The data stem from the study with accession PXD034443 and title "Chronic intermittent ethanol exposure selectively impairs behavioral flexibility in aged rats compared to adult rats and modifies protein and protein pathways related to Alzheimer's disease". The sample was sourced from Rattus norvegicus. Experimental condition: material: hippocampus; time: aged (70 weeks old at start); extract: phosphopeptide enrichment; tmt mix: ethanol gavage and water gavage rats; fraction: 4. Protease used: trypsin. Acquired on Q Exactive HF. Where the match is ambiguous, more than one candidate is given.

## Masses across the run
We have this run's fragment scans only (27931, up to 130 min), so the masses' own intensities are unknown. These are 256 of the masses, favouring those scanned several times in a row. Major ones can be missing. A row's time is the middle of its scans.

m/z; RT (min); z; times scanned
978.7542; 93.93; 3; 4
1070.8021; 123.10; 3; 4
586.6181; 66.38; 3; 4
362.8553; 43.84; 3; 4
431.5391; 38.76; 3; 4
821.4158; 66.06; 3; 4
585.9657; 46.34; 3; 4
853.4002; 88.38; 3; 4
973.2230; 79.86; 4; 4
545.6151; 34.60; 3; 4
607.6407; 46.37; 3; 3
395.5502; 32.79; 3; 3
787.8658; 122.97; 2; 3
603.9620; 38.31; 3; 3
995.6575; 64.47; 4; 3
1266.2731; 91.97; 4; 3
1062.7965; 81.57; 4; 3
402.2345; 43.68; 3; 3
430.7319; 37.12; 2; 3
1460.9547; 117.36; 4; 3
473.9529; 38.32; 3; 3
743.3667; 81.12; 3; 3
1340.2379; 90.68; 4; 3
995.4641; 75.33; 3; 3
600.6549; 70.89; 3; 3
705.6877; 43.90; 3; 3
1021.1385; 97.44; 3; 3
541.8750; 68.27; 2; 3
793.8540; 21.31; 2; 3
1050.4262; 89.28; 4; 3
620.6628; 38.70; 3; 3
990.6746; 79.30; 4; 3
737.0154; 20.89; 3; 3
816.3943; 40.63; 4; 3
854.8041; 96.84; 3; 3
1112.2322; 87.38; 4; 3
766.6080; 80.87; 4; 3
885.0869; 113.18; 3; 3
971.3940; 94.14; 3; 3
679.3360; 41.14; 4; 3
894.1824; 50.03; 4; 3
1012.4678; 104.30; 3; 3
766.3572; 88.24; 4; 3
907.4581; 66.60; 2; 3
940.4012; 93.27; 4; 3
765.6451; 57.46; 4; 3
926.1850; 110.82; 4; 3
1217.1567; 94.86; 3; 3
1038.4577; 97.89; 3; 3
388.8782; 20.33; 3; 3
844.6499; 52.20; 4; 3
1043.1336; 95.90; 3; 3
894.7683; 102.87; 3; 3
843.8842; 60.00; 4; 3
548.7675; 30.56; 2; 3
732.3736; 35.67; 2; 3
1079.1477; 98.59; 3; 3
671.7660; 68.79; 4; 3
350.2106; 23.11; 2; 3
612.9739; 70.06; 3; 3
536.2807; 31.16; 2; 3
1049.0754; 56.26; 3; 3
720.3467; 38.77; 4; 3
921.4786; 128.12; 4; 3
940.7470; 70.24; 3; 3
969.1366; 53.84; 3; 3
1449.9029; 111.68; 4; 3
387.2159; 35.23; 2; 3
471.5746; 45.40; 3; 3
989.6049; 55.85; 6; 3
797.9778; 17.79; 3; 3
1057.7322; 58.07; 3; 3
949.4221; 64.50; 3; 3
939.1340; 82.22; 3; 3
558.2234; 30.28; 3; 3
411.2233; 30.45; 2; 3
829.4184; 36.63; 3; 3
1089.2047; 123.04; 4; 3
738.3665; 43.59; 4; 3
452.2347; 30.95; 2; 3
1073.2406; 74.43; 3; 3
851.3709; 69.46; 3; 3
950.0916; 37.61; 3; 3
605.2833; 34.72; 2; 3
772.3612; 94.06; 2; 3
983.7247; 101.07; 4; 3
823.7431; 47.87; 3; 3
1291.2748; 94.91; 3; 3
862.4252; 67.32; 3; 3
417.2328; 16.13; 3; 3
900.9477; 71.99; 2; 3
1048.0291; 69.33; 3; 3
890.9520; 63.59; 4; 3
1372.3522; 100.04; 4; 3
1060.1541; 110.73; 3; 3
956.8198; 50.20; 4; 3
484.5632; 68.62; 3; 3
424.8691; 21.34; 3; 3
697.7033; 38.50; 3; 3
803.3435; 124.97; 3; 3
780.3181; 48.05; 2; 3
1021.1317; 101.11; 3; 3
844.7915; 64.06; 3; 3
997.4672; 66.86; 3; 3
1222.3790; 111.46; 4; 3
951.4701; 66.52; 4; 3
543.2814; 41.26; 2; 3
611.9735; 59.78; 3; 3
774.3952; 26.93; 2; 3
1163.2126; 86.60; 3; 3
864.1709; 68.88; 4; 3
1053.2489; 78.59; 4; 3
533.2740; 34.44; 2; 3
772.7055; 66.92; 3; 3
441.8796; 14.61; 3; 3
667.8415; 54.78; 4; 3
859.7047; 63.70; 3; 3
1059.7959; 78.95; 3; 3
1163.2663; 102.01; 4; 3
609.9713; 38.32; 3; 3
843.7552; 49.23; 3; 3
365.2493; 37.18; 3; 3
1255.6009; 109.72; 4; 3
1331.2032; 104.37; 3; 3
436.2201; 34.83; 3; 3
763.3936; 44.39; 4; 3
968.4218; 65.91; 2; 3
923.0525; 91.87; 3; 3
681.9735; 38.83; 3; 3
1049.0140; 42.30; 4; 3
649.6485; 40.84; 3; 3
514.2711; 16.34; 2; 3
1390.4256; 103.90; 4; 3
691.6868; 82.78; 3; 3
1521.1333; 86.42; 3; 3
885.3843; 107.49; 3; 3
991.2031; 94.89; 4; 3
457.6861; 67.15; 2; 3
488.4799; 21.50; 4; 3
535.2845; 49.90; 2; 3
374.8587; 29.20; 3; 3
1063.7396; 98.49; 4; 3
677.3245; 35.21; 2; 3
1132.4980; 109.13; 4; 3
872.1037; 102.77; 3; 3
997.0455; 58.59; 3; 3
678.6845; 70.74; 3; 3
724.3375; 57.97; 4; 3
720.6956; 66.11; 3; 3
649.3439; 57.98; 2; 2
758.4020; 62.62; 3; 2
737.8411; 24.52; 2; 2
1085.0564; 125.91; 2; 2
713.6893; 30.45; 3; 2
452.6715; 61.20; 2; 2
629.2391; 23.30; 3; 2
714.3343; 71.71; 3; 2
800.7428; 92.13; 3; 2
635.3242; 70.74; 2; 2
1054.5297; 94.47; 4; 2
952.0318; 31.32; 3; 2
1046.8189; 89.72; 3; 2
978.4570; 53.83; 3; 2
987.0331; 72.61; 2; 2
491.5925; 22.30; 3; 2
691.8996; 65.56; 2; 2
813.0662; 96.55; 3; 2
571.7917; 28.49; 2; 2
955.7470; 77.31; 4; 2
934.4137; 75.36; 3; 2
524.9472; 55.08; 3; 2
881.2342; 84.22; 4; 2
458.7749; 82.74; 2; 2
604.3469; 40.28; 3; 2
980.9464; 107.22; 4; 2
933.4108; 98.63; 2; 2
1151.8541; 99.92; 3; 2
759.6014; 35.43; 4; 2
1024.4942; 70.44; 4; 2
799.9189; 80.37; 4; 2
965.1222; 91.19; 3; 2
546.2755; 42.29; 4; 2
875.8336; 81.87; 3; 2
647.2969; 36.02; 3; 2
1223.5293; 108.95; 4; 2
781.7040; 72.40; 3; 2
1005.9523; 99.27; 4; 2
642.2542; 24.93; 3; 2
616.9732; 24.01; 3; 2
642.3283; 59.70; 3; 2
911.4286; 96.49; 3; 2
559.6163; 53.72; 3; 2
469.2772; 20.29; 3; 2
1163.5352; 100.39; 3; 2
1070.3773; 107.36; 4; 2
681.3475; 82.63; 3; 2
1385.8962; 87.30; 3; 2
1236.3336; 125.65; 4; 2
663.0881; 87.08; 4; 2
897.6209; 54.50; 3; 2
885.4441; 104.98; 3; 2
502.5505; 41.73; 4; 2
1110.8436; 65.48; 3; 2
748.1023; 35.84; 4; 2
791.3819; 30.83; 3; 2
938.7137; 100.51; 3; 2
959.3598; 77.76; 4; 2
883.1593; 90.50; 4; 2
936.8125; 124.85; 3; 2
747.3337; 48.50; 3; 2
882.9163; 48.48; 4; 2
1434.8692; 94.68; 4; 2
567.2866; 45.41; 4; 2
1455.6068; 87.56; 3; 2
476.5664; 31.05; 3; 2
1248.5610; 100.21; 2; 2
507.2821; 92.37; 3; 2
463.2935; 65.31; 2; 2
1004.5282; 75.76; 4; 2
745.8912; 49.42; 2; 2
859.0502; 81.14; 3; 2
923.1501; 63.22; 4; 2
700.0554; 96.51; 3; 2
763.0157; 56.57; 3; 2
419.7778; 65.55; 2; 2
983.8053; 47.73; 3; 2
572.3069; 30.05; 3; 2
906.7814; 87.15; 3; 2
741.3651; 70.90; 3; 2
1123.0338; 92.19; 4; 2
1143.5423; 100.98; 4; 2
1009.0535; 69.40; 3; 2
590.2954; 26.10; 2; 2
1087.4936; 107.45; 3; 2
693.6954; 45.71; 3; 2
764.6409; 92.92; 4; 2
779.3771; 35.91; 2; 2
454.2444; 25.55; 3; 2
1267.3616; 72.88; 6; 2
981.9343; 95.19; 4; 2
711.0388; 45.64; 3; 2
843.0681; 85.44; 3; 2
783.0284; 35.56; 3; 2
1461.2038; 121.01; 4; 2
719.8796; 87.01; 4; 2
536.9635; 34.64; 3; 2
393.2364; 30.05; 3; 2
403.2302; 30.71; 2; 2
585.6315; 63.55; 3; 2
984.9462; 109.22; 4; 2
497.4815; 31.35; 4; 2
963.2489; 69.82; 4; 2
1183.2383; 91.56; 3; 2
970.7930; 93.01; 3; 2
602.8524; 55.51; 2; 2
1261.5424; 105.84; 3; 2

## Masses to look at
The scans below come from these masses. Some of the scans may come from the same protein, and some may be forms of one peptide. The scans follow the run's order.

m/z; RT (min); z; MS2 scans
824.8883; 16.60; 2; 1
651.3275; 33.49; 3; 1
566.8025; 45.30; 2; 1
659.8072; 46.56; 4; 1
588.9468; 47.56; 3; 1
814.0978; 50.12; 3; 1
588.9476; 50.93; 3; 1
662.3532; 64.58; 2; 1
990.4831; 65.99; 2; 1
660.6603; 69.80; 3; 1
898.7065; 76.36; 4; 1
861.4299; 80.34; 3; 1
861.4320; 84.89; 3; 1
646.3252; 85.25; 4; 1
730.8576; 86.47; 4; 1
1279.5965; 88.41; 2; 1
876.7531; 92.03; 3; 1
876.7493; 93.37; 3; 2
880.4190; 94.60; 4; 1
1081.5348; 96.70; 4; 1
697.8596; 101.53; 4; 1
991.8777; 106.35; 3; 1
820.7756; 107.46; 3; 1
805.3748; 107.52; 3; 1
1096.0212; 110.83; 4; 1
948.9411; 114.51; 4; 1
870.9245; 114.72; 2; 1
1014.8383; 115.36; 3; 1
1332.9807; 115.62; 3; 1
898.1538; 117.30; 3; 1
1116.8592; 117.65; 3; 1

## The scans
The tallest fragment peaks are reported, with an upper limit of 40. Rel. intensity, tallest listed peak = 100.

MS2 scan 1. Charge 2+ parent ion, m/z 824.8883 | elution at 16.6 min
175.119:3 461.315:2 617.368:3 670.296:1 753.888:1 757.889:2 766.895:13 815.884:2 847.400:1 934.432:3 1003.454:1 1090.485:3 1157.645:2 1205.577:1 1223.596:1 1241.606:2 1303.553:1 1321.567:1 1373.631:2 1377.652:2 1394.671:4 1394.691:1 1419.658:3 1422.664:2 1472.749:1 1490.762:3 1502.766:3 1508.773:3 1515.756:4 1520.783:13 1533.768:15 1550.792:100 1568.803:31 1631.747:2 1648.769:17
Best candidate: (+304.21)-RSS(+79.97)SGSGGGGATGAR
ID confidence: 45%
Runners-up: (+304.21)-RS(+79.97)SSGSGGGGATGAR - 40%
Too few site-determining ions to place the modification firmly.
Labelled peaks for the leading candidate: 175.12 [y_1]; 461.32 [b_1]; 617.37 [b_3-98]; 815.88 [p-18^2+]; 847.40 [y_11]; 934.43 [y_12]; 1003.45 [b_7]; 1090.49 [y_14-98]; 1648.77 [p]

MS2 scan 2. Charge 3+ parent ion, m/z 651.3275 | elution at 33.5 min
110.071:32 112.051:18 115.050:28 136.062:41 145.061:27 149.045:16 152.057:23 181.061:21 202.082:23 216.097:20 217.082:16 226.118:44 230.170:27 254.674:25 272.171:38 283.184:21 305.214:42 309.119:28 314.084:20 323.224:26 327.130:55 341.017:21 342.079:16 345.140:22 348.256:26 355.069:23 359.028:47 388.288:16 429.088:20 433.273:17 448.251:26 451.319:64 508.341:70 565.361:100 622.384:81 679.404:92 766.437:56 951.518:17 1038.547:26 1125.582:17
Best candidate: ESQLSGPQSSGGASGGGGK(+304.21)
ID confidence: 99%
Labelled peaks: 115.05 [internal GG]; 145.06 [internal SG]; 202.08 [internal SGG]; 216.10 [internal SQ]; 217.08 [b_2]; 226.12 [internal PQ]; 254.67 [y_2^2+]; 283.18 [y_3^2+]; 305.21 [intact tag]; 327.13 [b_3-18]; 345.14 [b_3]; 451.32 [y_1]; 508.34 [y_2]; 565.36 [y_3]; 622.38 [y_4]; 679.40 [y_5]; 766.44 [y_6]; 951.52 [y_9]; 1038.55 [y_10]; 1125.58 [y_11]

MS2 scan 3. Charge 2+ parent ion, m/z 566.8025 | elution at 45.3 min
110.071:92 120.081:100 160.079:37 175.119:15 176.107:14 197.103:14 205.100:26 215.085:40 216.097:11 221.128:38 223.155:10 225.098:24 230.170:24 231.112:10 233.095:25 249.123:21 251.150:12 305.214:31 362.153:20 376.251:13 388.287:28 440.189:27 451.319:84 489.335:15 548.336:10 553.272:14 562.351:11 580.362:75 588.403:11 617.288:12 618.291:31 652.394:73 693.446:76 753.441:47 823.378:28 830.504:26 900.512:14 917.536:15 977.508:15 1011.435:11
Best candidate: not identified

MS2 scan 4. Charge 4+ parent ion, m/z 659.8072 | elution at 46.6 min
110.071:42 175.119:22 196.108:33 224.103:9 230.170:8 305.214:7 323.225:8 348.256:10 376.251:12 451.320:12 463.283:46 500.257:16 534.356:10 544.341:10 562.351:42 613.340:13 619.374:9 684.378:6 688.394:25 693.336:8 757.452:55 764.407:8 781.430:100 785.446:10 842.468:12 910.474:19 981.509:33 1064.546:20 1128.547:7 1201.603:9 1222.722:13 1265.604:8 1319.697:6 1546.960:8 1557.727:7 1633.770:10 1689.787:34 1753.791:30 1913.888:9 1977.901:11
Best candidate: (+304.21)-ASVGS(+79.97)PGGSSEAHM(+15.99)AEPALSTHR
ID confidence: 98%
Labelled peaks: 110.07 [Imm-H]; 175.12 [y_1]; 305.21 [intact tag]; 348.26 [a_1]; 376.25 [b_1]; 463.28 [b_2]; 500.26 [y_4]; 534.36 [a_3]; 544.34 [b_3-18]; 562.35 [b_3]; 613.34 [y_5]; 619.37 [b_4]; 684.38 [y_6]; 688.39 [b_5-98]; 764.41 [y_7-17]; 781.43 [y_7]; 785.45 [b_6-98]; 842.47 [b_7-98]; 910.47 [y_8]; 981.51 [y_9]; 1064.55 [y_10-64]; 1128.55 [y_10]; 1201.60 [y_11-64]; 1265.60 [y_11]; 1557.73 [b_14-98]; 1689.79 [y_17-64]; 1753.79 [y_17]

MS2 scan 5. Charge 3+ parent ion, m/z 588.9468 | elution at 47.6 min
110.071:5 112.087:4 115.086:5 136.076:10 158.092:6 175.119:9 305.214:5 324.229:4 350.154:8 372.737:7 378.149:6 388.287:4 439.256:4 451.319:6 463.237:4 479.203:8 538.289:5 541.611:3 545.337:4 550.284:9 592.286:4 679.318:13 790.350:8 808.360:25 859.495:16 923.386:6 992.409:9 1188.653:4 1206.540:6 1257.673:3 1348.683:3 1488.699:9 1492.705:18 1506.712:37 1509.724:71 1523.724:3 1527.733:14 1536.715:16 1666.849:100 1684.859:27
Best candidate: (+304.21)-RTLS(+79.97)DESLC(+57.02)SGR
ID confidence: 98%
Labelled peaks: 112.09 [Imm-R-17]; 158.09 [y_1-17]; 175.12 [y_1]; 305.21 [intact tag]; 372.74 [b_4-98^2+]; 479.20 [y_4]; 538.29 [b_7-98^2+]; 545.34 [b_2-17]; 592.29 [y_5]; 679.32 [y_6]; 790.35 [y_7-18]; 808.36 [y_7]; 859.50 [b_5-98]; 923.39 [y_8]; 992.41 [y_9-98]; 1188.65 [b_8-98]; 1206.54 [y_11-98]; 1348.68 [b_9-98]

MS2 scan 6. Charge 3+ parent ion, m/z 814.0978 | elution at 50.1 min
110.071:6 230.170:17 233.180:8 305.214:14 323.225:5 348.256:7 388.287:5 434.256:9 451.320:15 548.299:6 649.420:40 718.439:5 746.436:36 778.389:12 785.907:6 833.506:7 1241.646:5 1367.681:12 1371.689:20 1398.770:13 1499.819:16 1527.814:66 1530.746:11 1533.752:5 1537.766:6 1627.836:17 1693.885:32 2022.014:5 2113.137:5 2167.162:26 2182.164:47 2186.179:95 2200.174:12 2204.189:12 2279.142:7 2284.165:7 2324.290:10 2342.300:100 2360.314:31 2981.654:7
Best candidate: (+304.21)-ENTETSK(+304.21)EPS(+79.97)PTK(+304.21)
ID confidence: 95%
Labelled peaks: 305.21 [intact tag]; 434.26 [b_1]; 451.32 [y_1]; 548.30 [b_2]; 649.42 [y_3]; 718.44 [y_4-98]; 746.44 [internal SK(+304.21)EP]; 778.39 [b_4]; 1398.77 [b_7]; 1499.82 [a_8]; 1527.81 [b_8]; 1693.89 [b_10-98]

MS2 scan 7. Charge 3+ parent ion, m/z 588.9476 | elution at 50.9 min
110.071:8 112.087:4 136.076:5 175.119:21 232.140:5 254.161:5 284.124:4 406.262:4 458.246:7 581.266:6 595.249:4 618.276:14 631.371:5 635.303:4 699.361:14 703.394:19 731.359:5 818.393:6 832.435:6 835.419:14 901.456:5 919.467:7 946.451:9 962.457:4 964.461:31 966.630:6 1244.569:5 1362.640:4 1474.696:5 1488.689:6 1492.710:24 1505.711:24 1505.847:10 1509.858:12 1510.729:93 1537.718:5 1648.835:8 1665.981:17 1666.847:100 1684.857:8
Best candidate: (+304.21)-TLS(+79.97)DESLC(+57.02)SGRR
ID confidence: 95%
Labelled peaks: 112.09 [Imm-R-17]; 175.12 [y_1]; 406.26 [b_1]; 458.25 [y_4-17]; 618.28 [y_5-17]; 635.30 [y_5]; 703.39 [b_4-98]; 731.36 [y_6-17]; 818.39 [y_7-17]; 832.44 [b_5-98]; 835.42 [y_7]; 919.47 [b_6-98]; 946.45 [y_8-18]; 964.46 [y_8]

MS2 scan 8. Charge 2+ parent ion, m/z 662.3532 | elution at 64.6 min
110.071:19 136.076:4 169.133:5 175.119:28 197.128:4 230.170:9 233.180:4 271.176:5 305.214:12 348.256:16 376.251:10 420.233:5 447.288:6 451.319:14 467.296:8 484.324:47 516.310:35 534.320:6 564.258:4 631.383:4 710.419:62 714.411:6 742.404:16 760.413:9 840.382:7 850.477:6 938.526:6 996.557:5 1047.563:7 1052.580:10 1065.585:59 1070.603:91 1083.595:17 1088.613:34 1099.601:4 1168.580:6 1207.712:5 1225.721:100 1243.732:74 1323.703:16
Best candidate: (+304.21)-AAS(+79.97)PEPVLR
ID confidence: 99%
Labelled peaks: 175.12 [y_1]; 271.18 [y_2-17]; 305.21 [intact tag]; 348.26 [a_1]; 376.25 [b_1]; 447.29 [b_2]; 467.30 [y_4-17]; 484.32 [y_4]; 516.31 [b_3-98]; 710.42 [y_6]; 742.40 [b_5-98]; 840.38 [b_5]; 850.48 [y_8-98]; 938.53 [b_7-98]; 1323.70 [p]

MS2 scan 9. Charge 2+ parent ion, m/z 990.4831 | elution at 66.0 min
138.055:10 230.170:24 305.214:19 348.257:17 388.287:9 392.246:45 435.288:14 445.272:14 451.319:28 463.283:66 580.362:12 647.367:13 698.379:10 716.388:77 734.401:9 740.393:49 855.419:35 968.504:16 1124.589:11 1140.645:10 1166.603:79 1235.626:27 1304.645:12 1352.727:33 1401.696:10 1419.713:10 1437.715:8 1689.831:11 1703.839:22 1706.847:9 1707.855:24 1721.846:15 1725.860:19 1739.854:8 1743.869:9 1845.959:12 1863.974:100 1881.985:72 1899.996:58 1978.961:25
Best candidate: (+304.21)-SAPSS(+79.97)PTLDC(+57.02)EK(+304.21)
ID confidence: 95%
Labelled peaks: 305.21 [intact tag]; 392.25 [b_1]; 435.29 [a_2]; 445.27 [b_2-18]; 451.32 [y_1]; 463.28 [b_2]; 580.36 [y_2]; 647.37 [b_4]; 716.39 [b_5-98]; 740.39 [y_3]; 855.42 [y_4]; 968.50 [y_5]; 1166.60 [y_7]; 1235.63 [y_8-98]; 1419.71 [y_10-98]

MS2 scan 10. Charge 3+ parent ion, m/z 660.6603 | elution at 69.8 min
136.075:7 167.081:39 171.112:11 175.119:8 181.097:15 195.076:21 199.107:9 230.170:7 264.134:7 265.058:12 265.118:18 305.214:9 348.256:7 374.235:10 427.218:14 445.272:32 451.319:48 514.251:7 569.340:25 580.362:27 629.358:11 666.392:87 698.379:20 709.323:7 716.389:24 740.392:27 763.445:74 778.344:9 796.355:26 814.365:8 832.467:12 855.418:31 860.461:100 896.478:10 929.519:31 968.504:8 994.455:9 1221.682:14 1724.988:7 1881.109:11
The same neutral mass as scan 9, at another charge, but 4 min later. A modification may sit on another residue here, which would move the fragments between the two sites. Recurring here: that scan's y_1, y_2, y_3, y_4 and y_5.
Best candidate: (+304.21)-S(+79.97)APSSPTLDC(+57.02)EK(+304.21)
ID confidence: 98%
Labelled peaks: 305.21 [intact tag]; 427.22 [internal PTLD]; 445.27 [b_2-98]; 451.32 [y_1]; 580.36 [y_2]; 629.36 [b_4-98]; 709.32 [b_4-18]; 716.39 [b_5-98]; 740.39 [y_3]; 796.36 [b_5-18]; 814.37 [b_5]; 855.42 [y_4]; 968.50 [y_5]; 994.46 [b_7-18]

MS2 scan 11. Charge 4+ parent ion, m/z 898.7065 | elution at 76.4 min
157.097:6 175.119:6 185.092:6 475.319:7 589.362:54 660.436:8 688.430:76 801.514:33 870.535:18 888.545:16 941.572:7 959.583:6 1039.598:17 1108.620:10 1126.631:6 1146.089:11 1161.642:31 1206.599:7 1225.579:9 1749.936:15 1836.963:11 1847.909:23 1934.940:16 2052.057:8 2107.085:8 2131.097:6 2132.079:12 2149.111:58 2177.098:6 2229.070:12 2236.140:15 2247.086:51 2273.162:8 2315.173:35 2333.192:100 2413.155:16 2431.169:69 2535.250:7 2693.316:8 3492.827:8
Best candidate: (+304.21)-GLNVLSASDPSPSQSPSSVRDS(+79.97)PSRVPQTVR
ID confidence: 85%
Runners-up: (+304.21)-GLNVLSASDPSPSQSPS(+79.97)SVRDSPSRVPQTVR - 5%; (+304.21)-GLNVLSASDPSPSQSPSS(+79.97)VRDSPSRVPQTVR - 5%
Too few site-determining ions to place the modification firmly.
Labelled peaks for the leading candidate: 157.10 [internal PS-28]; 175.12 [y_1]; 185.09 [internal PS]; 475.32 [b_2]; 589.36 [b_3]; 660.44 [a_4]; 688.43 [b_4]; 801.51 [b_5]; 870.54 [b_6-18]; 888.55 [b_6]; 941.57 [b_7-18]; 959.58 [b_7]; 1039.60 [y_9]; 1108.62 [y_10-98]; 1161.64 [b_9]; 1206.60 [y_10]; 1749.94 [y_16-98]; 1836.96 [y_17-98]; 1847.91 [y_16]; 1934.94 [y_17]; 2052.06 [y_19-98]; 2149.11 [y_20-98]; 2229.07 [y_20-18]; 2236.14 [y_21-98]; 2247.09 [y_20]; 2333.19 [y_22-98]; 2413.16 [y_22-18]; 2431.17 [y_22]; 2693.32 [y_26-98]

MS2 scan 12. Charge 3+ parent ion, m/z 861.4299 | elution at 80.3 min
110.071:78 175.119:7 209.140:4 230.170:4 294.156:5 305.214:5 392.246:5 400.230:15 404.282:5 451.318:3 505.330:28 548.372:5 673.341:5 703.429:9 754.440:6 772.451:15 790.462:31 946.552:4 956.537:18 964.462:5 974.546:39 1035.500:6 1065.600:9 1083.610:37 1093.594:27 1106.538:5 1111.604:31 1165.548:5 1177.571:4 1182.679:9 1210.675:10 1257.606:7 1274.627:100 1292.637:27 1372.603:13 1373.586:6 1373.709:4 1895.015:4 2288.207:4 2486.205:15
Best candidate: (+304.21)-SIPTSPSHVPAAAYQGFS(+79.97)PQR
ID confidence: 99%
Labelled peaks: 110.07 [Imm-H]; 175.12 [y_1]; 305.21 [intact tag]; 392.25 [b_1]; 400.23 [y_3]; 505.33 [b_2]; 673.34 [y_6-98]; 703.43 [b_4]; 772.45 [b_5-18]; 790.46 [b_5]; 946.55 [a_7]; 956.54 [b_7-18]; 964.46 [y_8-98]; 974.55 [b_7]; 1035.50 [y_9-98]; 1083.61 [a_8]; 1093.59 [b_8-18]; 1106.54 [y_10-98]; 1111.60 [b_8]; 1177.57 [y_11-98]; 1182.68 [a_9]; 1210.68 [b_9]; 1274.63 [y_12-98]; 1372.60 [y_12]

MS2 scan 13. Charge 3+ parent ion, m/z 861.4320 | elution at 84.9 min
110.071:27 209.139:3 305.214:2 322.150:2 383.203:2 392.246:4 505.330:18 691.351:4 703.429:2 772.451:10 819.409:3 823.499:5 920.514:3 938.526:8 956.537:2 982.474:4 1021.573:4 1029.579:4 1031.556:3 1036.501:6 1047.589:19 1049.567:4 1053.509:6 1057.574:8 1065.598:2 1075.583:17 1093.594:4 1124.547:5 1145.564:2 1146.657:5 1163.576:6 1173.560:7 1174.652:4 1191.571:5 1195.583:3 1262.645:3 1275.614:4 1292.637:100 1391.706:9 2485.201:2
The same precursor as scan 12, but 5 min later. A modification may sit on another residue here, which would move the fragments between the two sites. The peaks in common include scan 12's b_1, b_2 and b_4.
Best candidate: (+304.21)-SIPTS(+79.97)PSHVPAAAYQGFSPQR
ID confidence: 98%
Labelled peaks: 110.07 [Imm-H]; 305.21 [intact tag]; 322.15 [internal PSH]; 383.20 [y_3-17]; 392.25 [b_1]; 505.33 [b_2]; 691.35 [y_6]; 703.43 [b_4]; 772.45 [b_5-98]; 819.41 [y_7]; 956.54 [b_7-98]; 982.47 [y_8]; 1036.50 [b_7-18]; 1053.51 [y_9]; 1093.59 [b_8-98]; 1124.55 [y_10]; 1163.58 [a_8]; 1173.56 [b_8-18]; 1191.57 [b_8]; 1195.58 [y_11]; 1275.61 [y_12-17]; 1292.64 [y_12]; 1391.71 [y_13]

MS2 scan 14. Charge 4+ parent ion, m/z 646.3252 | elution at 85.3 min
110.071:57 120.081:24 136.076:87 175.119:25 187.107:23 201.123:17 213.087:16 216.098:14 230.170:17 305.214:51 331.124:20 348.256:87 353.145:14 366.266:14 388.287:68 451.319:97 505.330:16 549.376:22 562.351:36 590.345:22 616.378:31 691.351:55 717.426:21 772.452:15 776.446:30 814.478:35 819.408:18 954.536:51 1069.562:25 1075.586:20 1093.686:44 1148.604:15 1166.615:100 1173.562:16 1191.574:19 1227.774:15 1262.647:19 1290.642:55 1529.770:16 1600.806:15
Same neutral mass as scan 13, in a different charge state and at about the same time. Recurring here: scan 13's b_2, b_8, y_6 and y_7.
Best candidate: (+304.21)-SIPTS(+79.97)PSHVPAAAYQGFSPQR
ID confidence: 70%
Runners-up: (+304.21)-SIPT(+79.97)SPSHVPAAAYQGFSPQR - 10%
Too few site-determining ions to place the modification firmly.
Labelled peaks for the leading candidate: 110.07 [Imm-H]; 120.08 [Imm-F]; 136.08 [Imm-Y]; 175.12 [y_1]; 305.21 [intact tag]; 505.33 [b_2]; 691.35 [y_6]; 772.45 [b_5-98]; 819.41 [y_7]; 1173.56 [b_8-18]; 1191.57 [b_8]; 1262.65 [a_9]; 1290.64 [b_9]; 1529.77 [b_12]; 1600.81 [b_13]

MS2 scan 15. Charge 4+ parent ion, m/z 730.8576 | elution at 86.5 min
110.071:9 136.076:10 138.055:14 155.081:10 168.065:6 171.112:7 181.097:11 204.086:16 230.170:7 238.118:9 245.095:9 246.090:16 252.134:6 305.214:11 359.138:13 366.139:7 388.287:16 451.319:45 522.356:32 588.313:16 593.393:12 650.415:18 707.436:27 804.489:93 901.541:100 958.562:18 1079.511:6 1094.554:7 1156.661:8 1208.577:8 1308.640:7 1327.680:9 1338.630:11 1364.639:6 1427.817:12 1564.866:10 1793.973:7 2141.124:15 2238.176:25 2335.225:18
Best candidate: (+42.01)-AMNYS(+79.97)AK(+304.21)DEVDGGPTGPPGGAAK(+304.21)
ID confidence: 99%
Labelled peaks: 136.08 [Imm-Y]; 155.08 [internal GP]; 245.10 [b_2]; 246.09 [internal MN]; 252.13 [internal GPP]; 305.21 [intact tag]; 359.14 [b_3]; 451.32 [y_1]; 522.36 [y_2]; 593.39 [y_3]; 650.42 [y_4]; 707.44 [y_5]; 804.49 [y_6]; 901.54 [y_7]; 958.56 [y_8]; 1094.55 [b_7-98]; 1156.66 [y_10]; 1338.63 [b_9-98]

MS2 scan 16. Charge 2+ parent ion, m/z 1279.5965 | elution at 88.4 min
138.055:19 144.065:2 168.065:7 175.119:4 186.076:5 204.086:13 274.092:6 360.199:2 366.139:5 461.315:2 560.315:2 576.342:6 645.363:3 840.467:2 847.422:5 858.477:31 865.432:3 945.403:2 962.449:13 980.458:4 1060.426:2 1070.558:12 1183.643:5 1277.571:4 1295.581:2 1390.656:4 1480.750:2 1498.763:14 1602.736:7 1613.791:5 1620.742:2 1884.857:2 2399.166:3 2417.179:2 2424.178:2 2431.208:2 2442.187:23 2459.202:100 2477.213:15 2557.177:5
Best candidate: (+304.21)-RDS(+79.97)SDDWEIPDGQITVGQR
ID confidence: 80%
Runners-up: (+304.21)-RDSS(+79.97)DDWEIPDGQITVGQR - 20%
Too few site-determining ions to place the modification firmly.
Labelled peaks for the leading candidate: 175.12 [y_1]; 360.20 [y_3]; 461.32 [b_1]; 560.32 [y_5]; 576.34 [b_2]; 645.36 [b_3-98]; 840.47 [y_8-18]; 847.42 [b_5-98]; 858.48 [y_8]; 945.40 [b_5]; 962.45 [b_6-98]; 1060.43 [b_6]; 1070.56 [y_10]; 1183.64 [y_11]; 1277.57 [b_8-98]; 1390.66 [b_9-98]; 1480.75 [y_13-18]; 1498.76 [y_13]; 1602.74 [b_11-98]; 1613.79 [y_14]; 1884.86 [y_17-98]

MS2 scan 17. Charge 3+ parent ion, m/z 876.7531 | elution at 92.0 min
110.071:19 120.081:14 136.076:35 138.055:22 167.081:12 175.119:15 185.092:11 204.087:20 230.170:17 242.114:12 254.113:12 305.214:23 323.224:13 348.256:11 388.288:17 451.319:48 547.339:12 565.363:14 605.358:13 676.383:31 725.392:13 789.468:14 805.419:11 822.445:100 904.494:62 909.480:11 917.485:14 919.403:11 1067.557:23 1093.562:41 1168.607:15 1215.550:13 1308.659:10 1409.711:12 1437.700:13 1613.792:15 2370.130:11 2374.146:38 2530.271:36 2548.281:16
Best candidate: (+304.21)-EIEIDYTGT(+79.97)EPSSPC(+57.02)NK(+304.21)
ID confidence: 90%
Runners-up: (+304.21)-EIEIDYT(+79.97)GTEPSSPC(+57.02)NK(+304.21) - 5%
Too few site-determining ions to place the modification firmly.
Labelled peaks for the leading candidate: 136.08 [Imm-Y]; 167.08 [internal PS-18]; 185.09 [internal PS]; 305.21 [intact tag]; 451.32 [y_1]; 547.34 [b_2]; 565.36 [y_2]; 676.38 [b_3]; 725.39 [y_3]; 789.47 [b_4]; 805.42 [y_4-17]; 822.45 [y_4]; 904.49 [b_5]; 909.48 [y_5]; 1067.56 [b_6]; 1093.56 [y_7]; 1168.61 [b_7]; 1308.66 [b_9-98]; 1437.70 [b_10-98]

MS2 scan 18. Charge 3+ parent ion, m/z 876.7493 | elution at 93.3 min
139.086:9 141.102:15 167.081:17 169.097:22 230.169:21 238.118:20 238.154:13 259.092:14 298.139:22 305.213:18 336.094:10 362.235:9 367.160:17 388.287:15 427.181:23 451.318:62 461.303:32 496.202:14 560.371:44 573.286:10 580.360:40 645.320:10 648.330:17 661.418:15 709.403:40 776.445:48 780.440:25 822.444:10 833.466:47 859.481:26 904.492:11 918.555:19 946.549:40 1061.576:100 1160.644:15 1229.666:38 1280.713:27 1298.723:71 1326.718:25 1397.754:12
Best candidate: (+304.21)-EIEIDY(+79.97)TGTEPSSPC(+57.02)NK(+304.21)
ID confidence: 40%
Runners-up: (+304.21)-EIEIDYTGTEPSS(+79.97)PC(+57.02)NK(+304.21) - 15%
Too few site-determining ions to place the modification firmly.
Labelled peaks for the leading candidate: 305.21 [intact tag]; 451.32 [y_1]; 822.44 [y_4]; 904.49 [b_5]

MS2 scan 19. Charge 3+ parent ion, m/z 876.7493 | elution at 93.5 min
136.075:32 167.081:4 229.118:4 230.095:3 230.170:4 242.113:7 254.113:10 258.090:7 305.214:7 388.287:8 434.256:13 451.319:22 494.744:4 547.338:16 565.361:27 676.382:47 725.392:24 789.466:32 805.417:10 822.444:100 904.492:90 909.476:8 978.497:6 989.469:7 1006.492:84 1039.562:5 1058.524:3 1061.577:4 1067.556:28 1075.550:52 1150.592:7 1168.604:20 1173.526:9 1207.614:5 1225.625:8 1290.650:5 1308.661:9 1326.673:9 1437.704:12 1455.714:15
Same precursor as scan 17. A modification may sit on another residue here, which would move the fragments between the two sites. Recurring here: that scan's b_5, b_6, b_7, y_1, y_2, y_3, y_4 and y_5.
Best candidate: (+304.21)-EIEIDYTGTEPS(+79.97)SPC(+57.02)NK(+304.21)
ID confidence: 80%
Runners-up: (+304.21)-EIEIDYTGTEPSS(+79.97)PC(+57.02)NK(+304.21) - 20%
Too few site-determining ions to place the modification firmly.
Labelled peaks for the leading candidate: 136.08 [Imm-Y]; 229.12 [internal ID]; 230.10 [internal PC(+57.02)-28]; 258.09 [internal PC(+57.02)]; 305.21 [intact tag]; 434.26 [b_1]; 451.32 [y_1]; 547.34 [b_2]; 565.36 [y_2]; 676.38 [b_3]; 725.39 [y_3]; 789.47 [b_4]; 805.42 [y_4-17]; 822.44 [y_4]; 904.49 [b_5]; 909.48 [y_5]; 978.50 [y_6-98]; 1039.56 [a_6]; 1067.56 [b_6]; 1075.55 [y_7-98]; 1150.59 [b_7-18]; 1168.60 [b_7]; 1173.53 [y_7]; 1207.61 [b_8-18]; 1225.63 [b_8]; 1308.66 [b_9-18]; 1326.67 [b_9]; 1437.70 [b_10-18]; 1455.71 [b_10]

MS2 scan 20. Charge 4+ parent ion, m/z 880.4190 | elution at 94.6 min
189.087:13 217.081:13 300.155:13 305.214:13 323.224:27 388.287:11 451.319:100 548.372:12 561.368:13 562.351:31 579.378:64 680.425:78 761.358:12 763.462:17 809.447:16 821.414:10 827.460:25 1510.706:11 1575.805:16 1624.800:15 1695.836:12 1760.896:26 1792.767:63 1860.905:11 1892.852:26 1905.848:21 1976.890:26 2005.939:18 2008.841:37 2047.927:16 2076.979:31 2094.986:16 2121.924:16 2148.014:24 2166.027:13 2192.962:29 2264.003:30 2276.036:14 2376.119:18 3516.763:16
Best candidate: (+304.21)-SEPSS(+79.97)PDHGSSAIEQDLAALDAEM(+15.99)TQK(+304.21)
ID confidence: 60%
Runners-up: (+304.21)-SEPS(+79.97)SPDHGSSAIEQDLAALDAEM(+15.99)TQK(+304.21) - 20%
Too few site-determining ions to place the modification firmly.
Labelled peaks for the leading candidate: 300.16 [internal DLA]; 305.21 [intact tag]; 451.32 [y_1]; 561.37 [y_2-18]; 562.35 [y_2-17]; 579.38 [y_2]; 680.43 [y_3]; 763.46 [y_4-64]; 809.45 [y_4-18]; 827.46 [y_4]; 2008.84 [b_16]; 2094.99 [b_18-98]; 2121.92 [b_17]; 2166.03 [b_19-98]; 2192.96 [b_18]; 2264.00 [b_19]

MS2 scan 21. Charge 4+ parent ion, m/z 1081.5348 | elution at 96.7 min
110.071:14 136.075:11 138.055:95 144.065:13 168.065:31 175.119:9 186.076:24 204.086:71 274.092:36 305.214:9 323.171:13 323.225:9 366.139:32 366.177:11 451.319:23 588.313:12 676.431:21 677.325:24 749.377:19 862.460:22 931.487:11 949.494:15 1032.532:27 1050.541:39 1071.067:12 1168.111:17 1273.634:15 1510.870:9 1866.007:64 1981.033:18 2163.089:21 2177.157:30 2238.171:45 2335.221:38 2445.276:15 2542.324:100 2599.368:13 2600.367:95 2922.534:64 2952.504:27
Best candidate: (+304.21)-WEEISTPGS(+79.97)PPDTPPGNPVDPEEGK(+304.21)DTEPQK(+304.21)
ID confidence: 75%
Runners-up: (+304.21)-WEEISTPGSPPDT(+79.97)PPGNPVDPEEGK(+304.21)DTEPQK(+304.21) - 15%
Too few site-determining ions to place the modification firmly.
Labelled peaks for the leading candidate: 305.21 [intact tag]; 366.18 [internal PPGN]; 451.32 [y_1]; 676.43 [y_3]; 749.38 [b_3]; 862.46 [b_4]; 931.49 [b_5-18]; 949.49 [b_5]; 1032.53 [b_6-18]; 1050.54 [b_6]; 1273.63 [b_9-98]; 1510.87 [y_8]; 1866.01 [y_11]; 1981.03 [y_12]; 2177.16 [y_14]; 2445.28 [y_17]; 2542.32 [y_18]; 2952.50 [y_22]

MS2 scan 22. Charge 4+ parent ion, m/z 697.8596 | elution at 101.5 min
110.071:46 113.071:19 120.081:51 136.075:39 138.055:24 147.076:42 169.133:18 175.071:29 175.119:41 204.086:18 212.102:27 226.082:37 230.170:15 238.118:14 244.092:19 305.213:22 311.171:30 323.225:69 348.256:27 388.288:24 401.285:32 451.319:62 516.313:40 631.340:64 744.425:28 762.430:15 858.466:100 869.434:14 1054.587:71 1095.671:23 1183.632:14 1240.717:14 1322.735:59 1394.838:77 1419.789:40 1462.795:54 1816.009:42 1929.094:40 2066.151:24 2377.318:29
Best candidate: (+304.21)-SSS(+79.97)APNVHINTIEPVNIDDLIR
ID confidence: 50%
Runners-up: (+304.21)-SS(+79.97)SAPNVHINTIEPVNIDDLIR - 25%; (+304.21)-S(+79.97)SSAPNVHINTIEPVNIDDLIR - 15%
Too few site-determining ions to place the modification firmly.
Labelled peaks for the leading candidate: 110.07 [Imm-H]; 175.12 [y_1]; 305.21 [intact tag]; 311.17 [internal PNV]; 401.29 [y_3]; 516.31 [y_4]; 631.34 [y_5]; 744.43 [y_6]; 858.47 [y_7]; 1054.59 [y_9]; 1183.63 [y_10]

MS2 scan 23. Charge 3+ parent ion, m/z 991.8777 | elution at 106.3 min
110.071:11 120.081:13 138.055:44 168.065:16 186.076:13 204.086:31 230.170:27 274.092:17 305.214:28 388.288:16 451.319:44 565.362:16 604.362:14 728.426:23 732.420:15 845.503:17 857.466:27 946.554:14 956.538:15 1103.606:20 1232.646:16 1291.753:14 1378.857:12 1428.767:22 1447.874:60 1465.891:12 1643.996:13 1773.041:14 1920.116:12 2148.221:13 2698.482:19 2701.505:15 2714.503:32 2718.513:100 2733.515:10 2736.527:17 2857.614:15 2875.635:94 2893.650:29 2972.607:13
Best candidate: (+304.21)-GLEQLTK(+304.21)S(+79.97)PVEFVEYNK(+304.21)
ID confidence: 99%
Labelled peaks: 120.08 [Imm-F]; 305.21 [intact tag]; 451.32 [y_1]; 565.36 [y_2]; 604.36 [b_3]; 728.43 [y_3]; 732.42 [b_4]; 845.50 [b_5]; 857.47 [y_4]; 946.55 [b_6]; 956.54 [y_5]; 1103.61 [y_6]; 1232.65 [y_7]; 1378.86 [b_7]; 1428.77 [y_9]; 1447.87 [b_8-98]; 1644.00 [b_10-98]; 1773.04 [b_11-98]; 1920.12 [b_12-98]; 2148.22 [b_14-98]

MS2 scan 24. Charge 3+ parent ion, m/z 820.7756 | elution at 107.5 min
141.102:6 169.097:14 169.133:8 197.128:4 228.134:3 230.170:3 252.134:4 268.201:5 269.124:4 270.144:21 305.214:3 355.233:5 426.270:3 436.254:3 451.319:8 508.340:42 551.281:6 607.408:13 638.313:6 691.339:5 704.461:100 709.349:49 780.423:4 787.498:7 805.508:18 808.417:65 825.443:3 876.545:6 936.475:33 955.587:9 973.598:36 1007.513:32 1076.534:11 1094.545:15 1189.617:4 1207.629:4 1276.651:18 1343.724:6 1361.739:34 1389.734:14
Best candidate: (+304.21)-MDSAVQASLS(+79.97)LPATPVGK(+304.21)
ID confidence: 98%
Labelled peaks: 141.10 [internal PA-28]; 169.10 [internal PA]; 169.13 [internal PV-28]; 197.13 [internal PV]; 228.13 [internal VQ]; 252.13 [internal PAT-18]; 270.14 [internal PAT]; 305.21 [intact tag]; 436.25 [b_1]; 451.32 [y_1]; 508.34 [y_2]; 551.28 [b_2]; 607.41 [y_3]; 638.31 [b_3]; 691.34 [b_4-18]; 704.46 [y_4]; 709.35 [b_4]; 780.42 [a_5]; 787.50 [y_5-18]; 805.51 [y_5]; 808.42 [b_5]; 876.55 [y_6]; 936.48 [b_6]; 955.59 [y_7-18]; 973.60 [y_7]; 1007.51 [b_7]; 1076.53 [b_8-18]; 1094.55 [b_8]; 1189.62 [b_9-18]; 1207.63 [b_9]; 1276.65 [b_10-98]; 1389.73 [b_11-98]

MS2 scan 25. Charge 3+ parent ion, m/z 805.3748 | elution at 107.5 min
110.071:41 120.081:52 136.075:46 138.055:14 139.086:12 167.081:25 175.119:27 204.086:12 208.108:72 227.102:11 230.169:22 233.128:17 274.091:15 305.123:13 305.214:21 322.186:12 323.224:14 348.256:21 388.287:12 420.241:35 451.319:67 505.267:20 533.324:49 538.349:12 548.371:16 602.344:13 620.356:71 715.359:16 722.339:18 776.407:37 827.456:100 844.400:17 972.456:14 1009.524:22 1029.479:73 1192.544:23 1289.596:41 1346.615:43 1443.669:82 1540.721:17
Best candidate: (+304.21)-DLSSS(+79.97)PPGPYGQEMYVFR
ID confidence: 75%
Runners-up: (+304.21)-DLSS(+79.97)SPPGPYGQEMYVFR - 25%
Too few site-determining ions to place the modification firmly.
Labelled peaks for the leading candidate: 120.08 [Imm-F]; 136.08 [Imm-Y]; 175.12 [y_1]; 305.21 [intact tag]; 322.19 [y_2]; 420.24 [b_1]; 533.32 [b_2]; 602.34 [b_3-18]; 620.36 [b_3]; 715.36 [y_5]; 722.34 [y_12^2+]; 776.41 [b_5-98]; 844.40 [y_6]; 972.46 [y_7]; 1029.48 [y_8]; 1192.54 [y_9]; 1289.60 [y_10]; 1346.62 [y_11]; 1443.67 [y_12]; 1540.72 [y_13]

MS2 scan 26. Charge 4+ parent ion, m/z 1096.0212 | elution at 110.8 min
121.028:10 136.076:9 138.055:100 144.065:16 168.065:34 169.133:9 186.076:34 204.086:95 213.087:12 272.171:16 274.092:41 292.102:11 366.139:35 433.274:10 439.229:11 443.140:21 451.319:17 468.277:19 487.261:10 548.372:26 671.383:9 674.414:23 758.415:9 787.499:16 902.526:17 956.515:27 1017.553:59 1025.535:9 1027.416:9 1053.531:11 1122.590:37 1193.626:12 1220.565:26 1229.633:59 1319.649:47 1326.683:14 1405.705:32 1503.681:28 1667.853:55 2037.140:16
Best candidate: (+304.21)-QLQIDDPDPVGNAALPDDDPTASVEPDAPS(+79.97)PTSALSQPR
ID confidence: 90%
Labelled peaks: 213.09 [internal DP]; 272.17 [y_2]; 433.27 [b_1]; 439.23 [internal PVGNA]; 443.14 [internal DDPD]; 487.26 [y_4]; 671.38 [y_6]; 674.41 [b_3]; 758.42 [y_7]; 787.50 [b_4]; 902.53 [b_5]; 956.52 [y_9]; 1017.55 [b_6]; 1025.54 [y_10-98]; 1122.59 [y_11-98]; 1193.63 [y_12-98]; 1220.57 [y_11]; 1229.63 [b_8]; 1326.68 [b_9]; 1405.71 [y_14-98]; 1503.68 [y_14]; 1667.85 [b_13]

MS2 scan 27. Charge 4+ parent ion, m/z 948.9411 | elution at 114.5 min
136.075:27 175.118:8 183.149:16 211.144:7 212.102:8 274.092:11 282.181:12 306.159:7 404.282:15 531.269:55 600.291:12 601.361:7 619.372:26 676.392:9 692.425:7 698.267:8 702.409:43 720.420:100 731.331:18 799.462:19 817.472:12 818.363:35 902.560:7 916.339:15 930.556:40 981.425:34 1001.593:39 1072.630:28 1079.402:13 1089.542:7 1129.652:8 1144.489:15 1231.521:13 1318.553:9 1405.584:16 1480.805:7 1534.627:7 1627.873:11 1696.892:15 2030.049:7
Best candidate: (+304.21)-VSQTPIAAGTGPNFSLSDLESSSYYSMS(+79.97)PGAMR
ID confidence: 99%
Labelled peaks: 136.08 [Imm-Y]; 175.12 [y_1]; 183.15 [internal PI-28]; 211.14 [internal PI]; 212.10 [internal PN]; 282.18 [internal PIA]; 306.16 [y_2]; 404.28 [b_1]; 531.27 [y_5]; 600.29 [y_6-98]; 601.36 [b_3-18]; 619.37 [b_3]; 692.43 [a_4]; 698.27 [y_6]; 702.41 [b_4-18]; 720.42 [b_4]; 731.33 [y_7-98]; 799.46 [b_5-18]; 817.47 [b_5]; 818.36 [y_8-98]; 902.56 [a_6]; 916.34 [y_8]; 930.56 [b_6]; 981.43 [y_9-98]; 1001.59 [b_7]; 1072.63 [b_8]; 1079.40 [y_9]; 1129.65 [b_9]; 1144.49 [y_10-98]; 1231.52 [y_11-98]; 1318.55 [y_12-98]; 1405.58 [y_13-98]; 1480.81 [b_13-18]; 1534.63 [y_14-98]; 1627.87 [b_14-18]; 2030.05 [b_18-18]

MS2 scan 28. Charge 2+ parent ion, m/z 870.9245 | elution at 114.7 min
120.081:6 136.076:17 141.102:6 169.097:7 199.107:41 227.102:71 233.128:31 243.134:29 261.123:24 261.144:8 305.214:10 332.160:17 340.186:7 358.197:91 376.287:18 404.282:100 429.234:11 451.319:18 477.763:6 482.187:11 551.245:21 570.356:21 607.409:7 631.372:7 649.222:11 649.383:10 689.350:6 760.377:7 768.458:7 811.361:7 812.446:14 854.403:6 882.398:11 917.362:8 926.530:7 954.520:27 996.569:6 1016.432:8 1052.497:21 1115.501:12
Best candidate: (+304.21)-VPS(+79.97)PTGEPYAPEL
ID confidence: 95%
Labelled peaks: 136.08 [Imm-Y]; 141.10 [internal AP-28]; 169.10 [internal AP]; 199.11 [internal PT]; 227.10 [internal EP]; 233.13 [internal PY-28]; 243.13 [y_2-18]; 261.12 [internal PY]; 261.14 [y_2]; 305.21 [intact tag]; 332.16 [internal PYA]; 340.19 [y_3-18]; 358.20 [y_3]; 376.29 [a_1]; 404.28 [b_1]; 429.23 [y_4]; 570.36 [b_3-98]; 649.22 [internal PS(+79.97)PTGE]; 689.35 [y_6]; 768.46 [b_5-98]; 954.52 [b_7-98]; 1052.50 [b_7]

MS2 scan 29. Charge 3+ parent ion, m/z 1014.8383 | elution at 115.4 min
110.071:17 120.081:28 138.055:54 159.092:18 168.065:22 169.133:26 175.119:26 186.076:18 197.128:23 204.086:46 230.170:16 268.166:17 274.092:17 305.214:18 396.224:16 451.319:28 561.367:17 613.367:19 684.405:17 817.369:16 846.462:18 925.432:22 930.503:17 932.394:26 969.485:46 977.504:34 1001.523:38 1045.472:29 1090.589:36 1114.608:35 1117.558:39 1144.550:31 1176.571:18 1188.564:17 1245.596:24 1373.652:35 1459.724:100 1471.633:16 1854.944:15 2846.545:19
Best candidate: (+304.21)-WS(+79.97)GSHQFEQLSGSILWMAPEVIR
ID confidence: 45%
Runners-up: (+304.21)-WSGS(+79.97)HQFEQLSGSILWMAPEVIR - 40%
Too few site-determining ions to place the modification firmly.
Labelled peaks for the leading candidate: 110.07 [Imm-H]; 120.08 [Imm-F]; 159.09 [Imm-W]; 175.12 [y_1]; 305.21 [intact tag]; 613.37 [y_5]; 684.41 [y_6]; 969.49 [b_6-98]; 1001.52 [y_8]; 1114.61 [y_9]; 1245.60 [b_8-98]; 1373.65 [b_9-98]; 1471.63 [b_9]

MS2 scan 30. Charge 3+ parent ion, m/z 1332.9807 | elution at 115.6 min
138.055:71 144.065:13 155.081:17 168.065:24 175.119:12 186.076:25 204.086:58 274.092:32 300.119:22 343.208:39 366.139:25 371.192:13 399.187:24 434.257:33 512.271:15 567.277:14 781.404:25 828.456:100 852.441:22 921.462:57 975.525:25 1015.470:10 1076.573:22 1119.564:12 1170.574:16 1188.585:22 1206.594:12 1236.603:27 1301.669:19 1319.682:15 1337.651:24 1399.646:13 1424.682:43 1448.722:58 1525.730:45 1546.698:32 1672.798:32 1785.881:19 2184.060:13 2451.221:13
Best candidate: (+304.21)-EPSYAS(+79.97)PTSLEPGLPSDVLFTSTC(+57.02)TFPSSTLPAR
ID confidence: 95%
Labelled peaks: 155.08 [internal PG]; 175.12 [y_1]; 300.12 [internal PSD]; 343.21 [y_3]; 399.19 [internal PSDV]; 434.26 [b_1]; 512.27 [internal PSDVL]; 567.28 [internal PGLPSD]; 781.40 [b_4]; 828.46 [y_8]; 852.44 [b_5]; 921.46 [b_6-98]; 975.53 [y_9]; 1076.57 [y_10]; 1119.56 [b_8-98]; 1206.59 [b_9-98]; 1236.60 [y_11]; 1319.68 [b_10-98]; 1337.65 [y_12]; 1399.65 [b_10-18]; 1424.68 [y_13]; 1448.72 [b_11-98]; 1525.73 [y_14]; 1546.70 [b_11]; 1672.80 [y_15]; 1785.88 [y_16]; 2184.06 [y_20]; 2451.22 [y_23]

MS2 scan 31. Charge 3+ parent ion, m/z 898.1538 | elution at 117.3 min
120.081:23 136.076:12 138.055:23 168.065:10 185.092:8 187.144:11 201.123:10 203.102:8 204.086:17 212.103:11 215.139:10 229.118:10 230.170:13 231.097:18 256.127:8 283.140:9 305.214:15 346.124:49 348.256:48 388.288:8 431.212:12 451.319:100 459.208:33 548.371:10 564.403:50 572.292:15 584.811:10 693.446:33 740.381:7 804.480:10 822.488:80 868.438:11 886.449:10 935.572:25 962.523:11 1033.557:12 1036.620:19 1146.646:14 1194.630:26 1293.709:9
Best candidate: TEDLIQSVLTEVEAQTIEELK(+304.21)
ID confidence: 99%
Labelled peaks: 187.14 [internal LT-28]; 201.12 [internal DL-28]; 203.10 [a_2]; 215.14 [internal LT]; 229.12 [internal DL]; 231.10 [b_2]; 305.21 [intact tag]; 346.12 [b_3]; 431.21 [a_4]; 451.32 [y_1]; 459.21 [b_4]; 564.40 [y_2]; 572.29 [b_5]; 693.45 [y_3]; 804.48 [y_4-18]; 822.49 [y_4]; 868.44 [b_8-18]; 886.45 [b_8]; 935.57 [y_5]; 1036.62 [y_6]

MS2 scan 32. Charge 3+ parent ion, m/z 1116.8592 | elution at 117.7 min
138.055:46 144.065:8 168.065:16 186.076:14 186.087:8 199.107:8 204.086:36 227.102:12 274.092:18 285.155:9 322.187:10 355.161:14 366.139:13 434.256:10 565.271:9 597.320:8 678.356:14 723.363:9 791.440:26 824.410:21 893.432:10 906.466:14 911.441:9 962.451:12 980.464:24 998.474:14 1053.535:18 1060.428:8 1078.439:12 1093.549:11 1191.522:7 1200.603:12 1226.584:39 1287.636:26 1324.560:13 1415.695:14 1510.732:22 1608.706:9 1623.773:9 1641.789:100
Best candidate: (+304.21)-EYGS(+79.97)TSSIDVQGVPEQSFFDILNEFR
ID confidence: 50%
Runners-up: (+304.21)-EYGSTS(+79.97)SIDVQGVPEQSFFDILNEFR - 25%; (+304.21)-EYGST(+79.97)SSIDVQGVPEQSFFDILNEFR - 15%; (+304.21)-EYGSTSS(+79.97)IDVQGVPEQSFFDILNEFR - 10%
Too few site-determining ions to place the modification firmly.
Labelled peaks for the leading candidate: 186.09 [internal QG]; 199.11 [internal PE-28]; 227.10 [internal PE]; 285.16 [internal VQG]; 322.19 [y_2]; 355.16 [internal PEQ]; 434.26 [b_1]; 565.27 [y_4]; 597.32 [b_2]; 678.36 [y_5]; 723.36 [b_4-98]; 791.44 [y_6]; 824.41 [b_5-98]; 906.47 [y_7]; 911.44 [b_6-98]; 998.47 [b_7-98]; 1053.54 [y_8]; 1078.44 [b_7-18]; 1191.52 [b_8-18]; 1200.60 [y_9]; 1226.58 [b_9-98]; 1287.64 [y_10]; 1324.56 [b_9]; 1415.70 [y_11]; 1510.73 [b_12-98]; 1608.71 [b_12]; 1623.77 [y_13-18]; 1641.79 [y_13]

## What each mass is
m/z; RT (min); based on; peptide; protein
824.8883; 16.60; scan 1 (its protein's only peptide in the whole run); (+304.21)-RSS(+79.97)SGSGGGGATGAR (site uncertain); Cuedc1 (rests on one peptide)
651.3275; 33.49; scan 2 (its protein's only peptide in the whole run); ESQLSGPQSSGGASGGGGK(+304.21); Afg3l2 (rests on one peptide)
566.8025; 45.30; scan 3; unassigned; -
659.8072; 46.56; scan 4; (+304.21)-ASVGS(+79.97)PGGSSEAHM(+15.99)AEPALSTHR; Sipa1l3
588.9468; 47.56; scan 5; (+304.21)-RTLS(+79.97)DESLC(+57.02)SGR; Sipa1l3
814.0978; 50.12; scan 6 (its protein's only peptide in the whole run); (+304.21)-ENTETSK(+304.21)EPS(+79.97)PTK(+304.21); Bicd1 (rests on one peptide)
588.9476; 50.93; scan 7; (+304.21)-TLS(+79.97)DESLC(+57.02)SGRR; Sipa1l3
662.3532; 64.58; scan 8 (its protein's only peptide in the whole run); (+304.21)-AAS(+79.97)PEPVLR; Kcng2 (rests on one peptide)
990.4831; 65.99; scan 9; (+304.21)-SAPSS(+79.97)PTLDC(+57.02)EK(+304.21); Ndel1
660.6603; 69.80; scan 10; (+304.21)-S(+79.97)APSSPTLDC(+57.02)EK(+304.21); Ndel1
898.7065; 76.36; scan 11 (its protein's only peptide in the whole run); (+304.21)-GLNVLSASDPSPSQSPSSVRDS(+79.97)PSRVPQTVR (site uncertain); Plekha5 (rests on one peptide)
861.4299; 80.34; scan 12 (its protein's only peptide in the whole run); (+304.21)-SIPTSPSHVPAAAYQGFS(+79.97)PQR; Plekha5 (rests on one peptide)
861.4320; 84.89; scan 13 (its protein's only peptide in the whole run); (+304.21)-SIPTS(+79.97)PSHVPAAAYQGFSPQR; Plekha5 (rests on one peptide)
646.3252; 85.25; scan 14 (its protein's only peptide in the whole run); (+304.21)-SIPTS(+79.97)PSHVPAAAYQGFSPQR (uncertain); Plekha5, if the peptide is right (rests on one peptide)
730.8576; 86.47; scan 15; (+42.01)-AMNYS(+79.97)AK(+304.21)DEVDGGPTGPPGGAAK(+304.21); Tmem30a
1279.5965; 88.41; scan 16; (+304.21)-RDS(+79.97)SDDWEIPDGQITVGQR (site uncertain); Braf
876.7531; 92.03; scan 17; (+304.21)-EIEIDYTGT(+79.97)EPSSPC(+57.02)NK(+304.21) (site uncertain); Tmem30a
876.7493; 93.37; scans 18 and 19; (+304.21)-EIEIDYTGTEPS(+79.97)SPC(+57.02)NK(+304.21) (site uncertain); Tmem30a
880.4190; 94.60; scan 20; (+304.21)-SEPSS(+79.97)PDHGSSAIEQDLAALDAEM(+15.99)TQK(+304.21) (uncertain); Plcb1, if the peptide is right
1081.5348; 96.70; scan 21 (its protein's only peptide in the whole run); (+304.21)-WEEISTPGS(+79.97)PPDTPPGNPVDPEEGK(+304.21)DTEPQK(+304.21) (site uncertain); Pnkp (rests on one peptide)
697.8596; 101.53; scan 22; (+304.21)-SSS(+79.97)APNVHINTIEPVNIDDLIR (site uncertain); Braf
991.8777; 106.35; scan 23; (+304.21)-GLEQLTK(+304.21)S(+79.97)PVEFVEYNK(+304.21); Plcb1
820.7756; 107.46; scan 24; (+304.21)-MDSAVQASLS(+79.97)LPATPVGK(+304.21); Ndel1
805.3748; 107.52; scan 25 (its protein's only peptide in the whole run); (+304.21)-DLSSS(+79.97)PPGPYGQEMYVFR (site uncertain); Prkab2 (rests on one peptide)
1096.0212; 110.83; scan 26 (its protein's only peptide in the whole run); (+304.21)-QLQIDDPDPVGNAALPDDDPTASVEPDAPS(+79.97)PTSALSQPR; Ston2 (rests on one peptide)
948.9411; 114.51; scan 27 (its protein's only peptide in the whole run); (+304.21)-VSQTPIAAGTGPNFSLSDLESSSYYSMS(+79.97)PGAMR; Nfia (rests on one peptide)
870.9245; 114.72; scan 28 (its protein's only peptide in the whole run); (+304.21)-VPS(+79.97)PTGEPYAPEL; Mfsd5 (rests on one peptide)
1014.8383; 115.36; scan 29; (+304.21)-WS(+79.97)GSHQFEQLSGSILWMAPEVIR (site uncertain); Braf
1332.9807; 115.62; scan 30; (+304.21)-EPSYAS(+79.97)PTSLEPGLPSDVLFTSTC(+57.02)TFPSSTLPAR; Sipa1l3
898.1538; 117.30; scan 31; TEDLIQSVLTEVEAQTIEELK(+304.21); Plcb1
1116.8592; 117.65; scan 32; (+304.21)-EYGS(+79.97)TSSIDVQGVPEQSFFDILNEFR (site uncertain); Sipa1l3

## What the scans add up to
- Scans 4, 5, 7, 30 and 32: 5 peptides of Signal-induced proliferation-associated 1 like 3 (Sipa1l3, A0ABK0L724). These scans cover residues 195-220, 440-462 and 1488-1534 of its 1729 residues.
- Scans 9, 10 and 24: 2 peptides of Nuclear distribution protein nudE-like 1 (Ndel1, Q78PB6). These scans cover residues 194-223 of its 345 residues.
- Scans 11, 12 and 13: 2 peptides of Pleckstrin homology domain containing A5 (Plekha5, E9PTG5). These scans cover residues 546-566 and 1088-1118 of its 1281 residues. Scan 14 may belong here too.
- Scans 15, 17 and 19: 2 peptides of Cell cycle control protein (Tmem30a, A0A0G2JXG3). These scans cover residues 2-24 and 77-93 of its 364 residues. Scan 18 may belong here too.
- Scans 16, 22 and 29: 3 peptides of non-specific serine/threonine protein kinase (Braf, F1M9C3). These scans cover residues 315-336, 399-417 and 558-580 of its 720 residues.
- Scans 23 and 31: 2 peptides of 1-phosphatidylinositol 4,5-bisphosphate phosphodiesterase beta-1 (Plcb1, P10687). These scans cover residues 575-591 and 894-914 of its 1216 residues. Scan 20 may belong here too.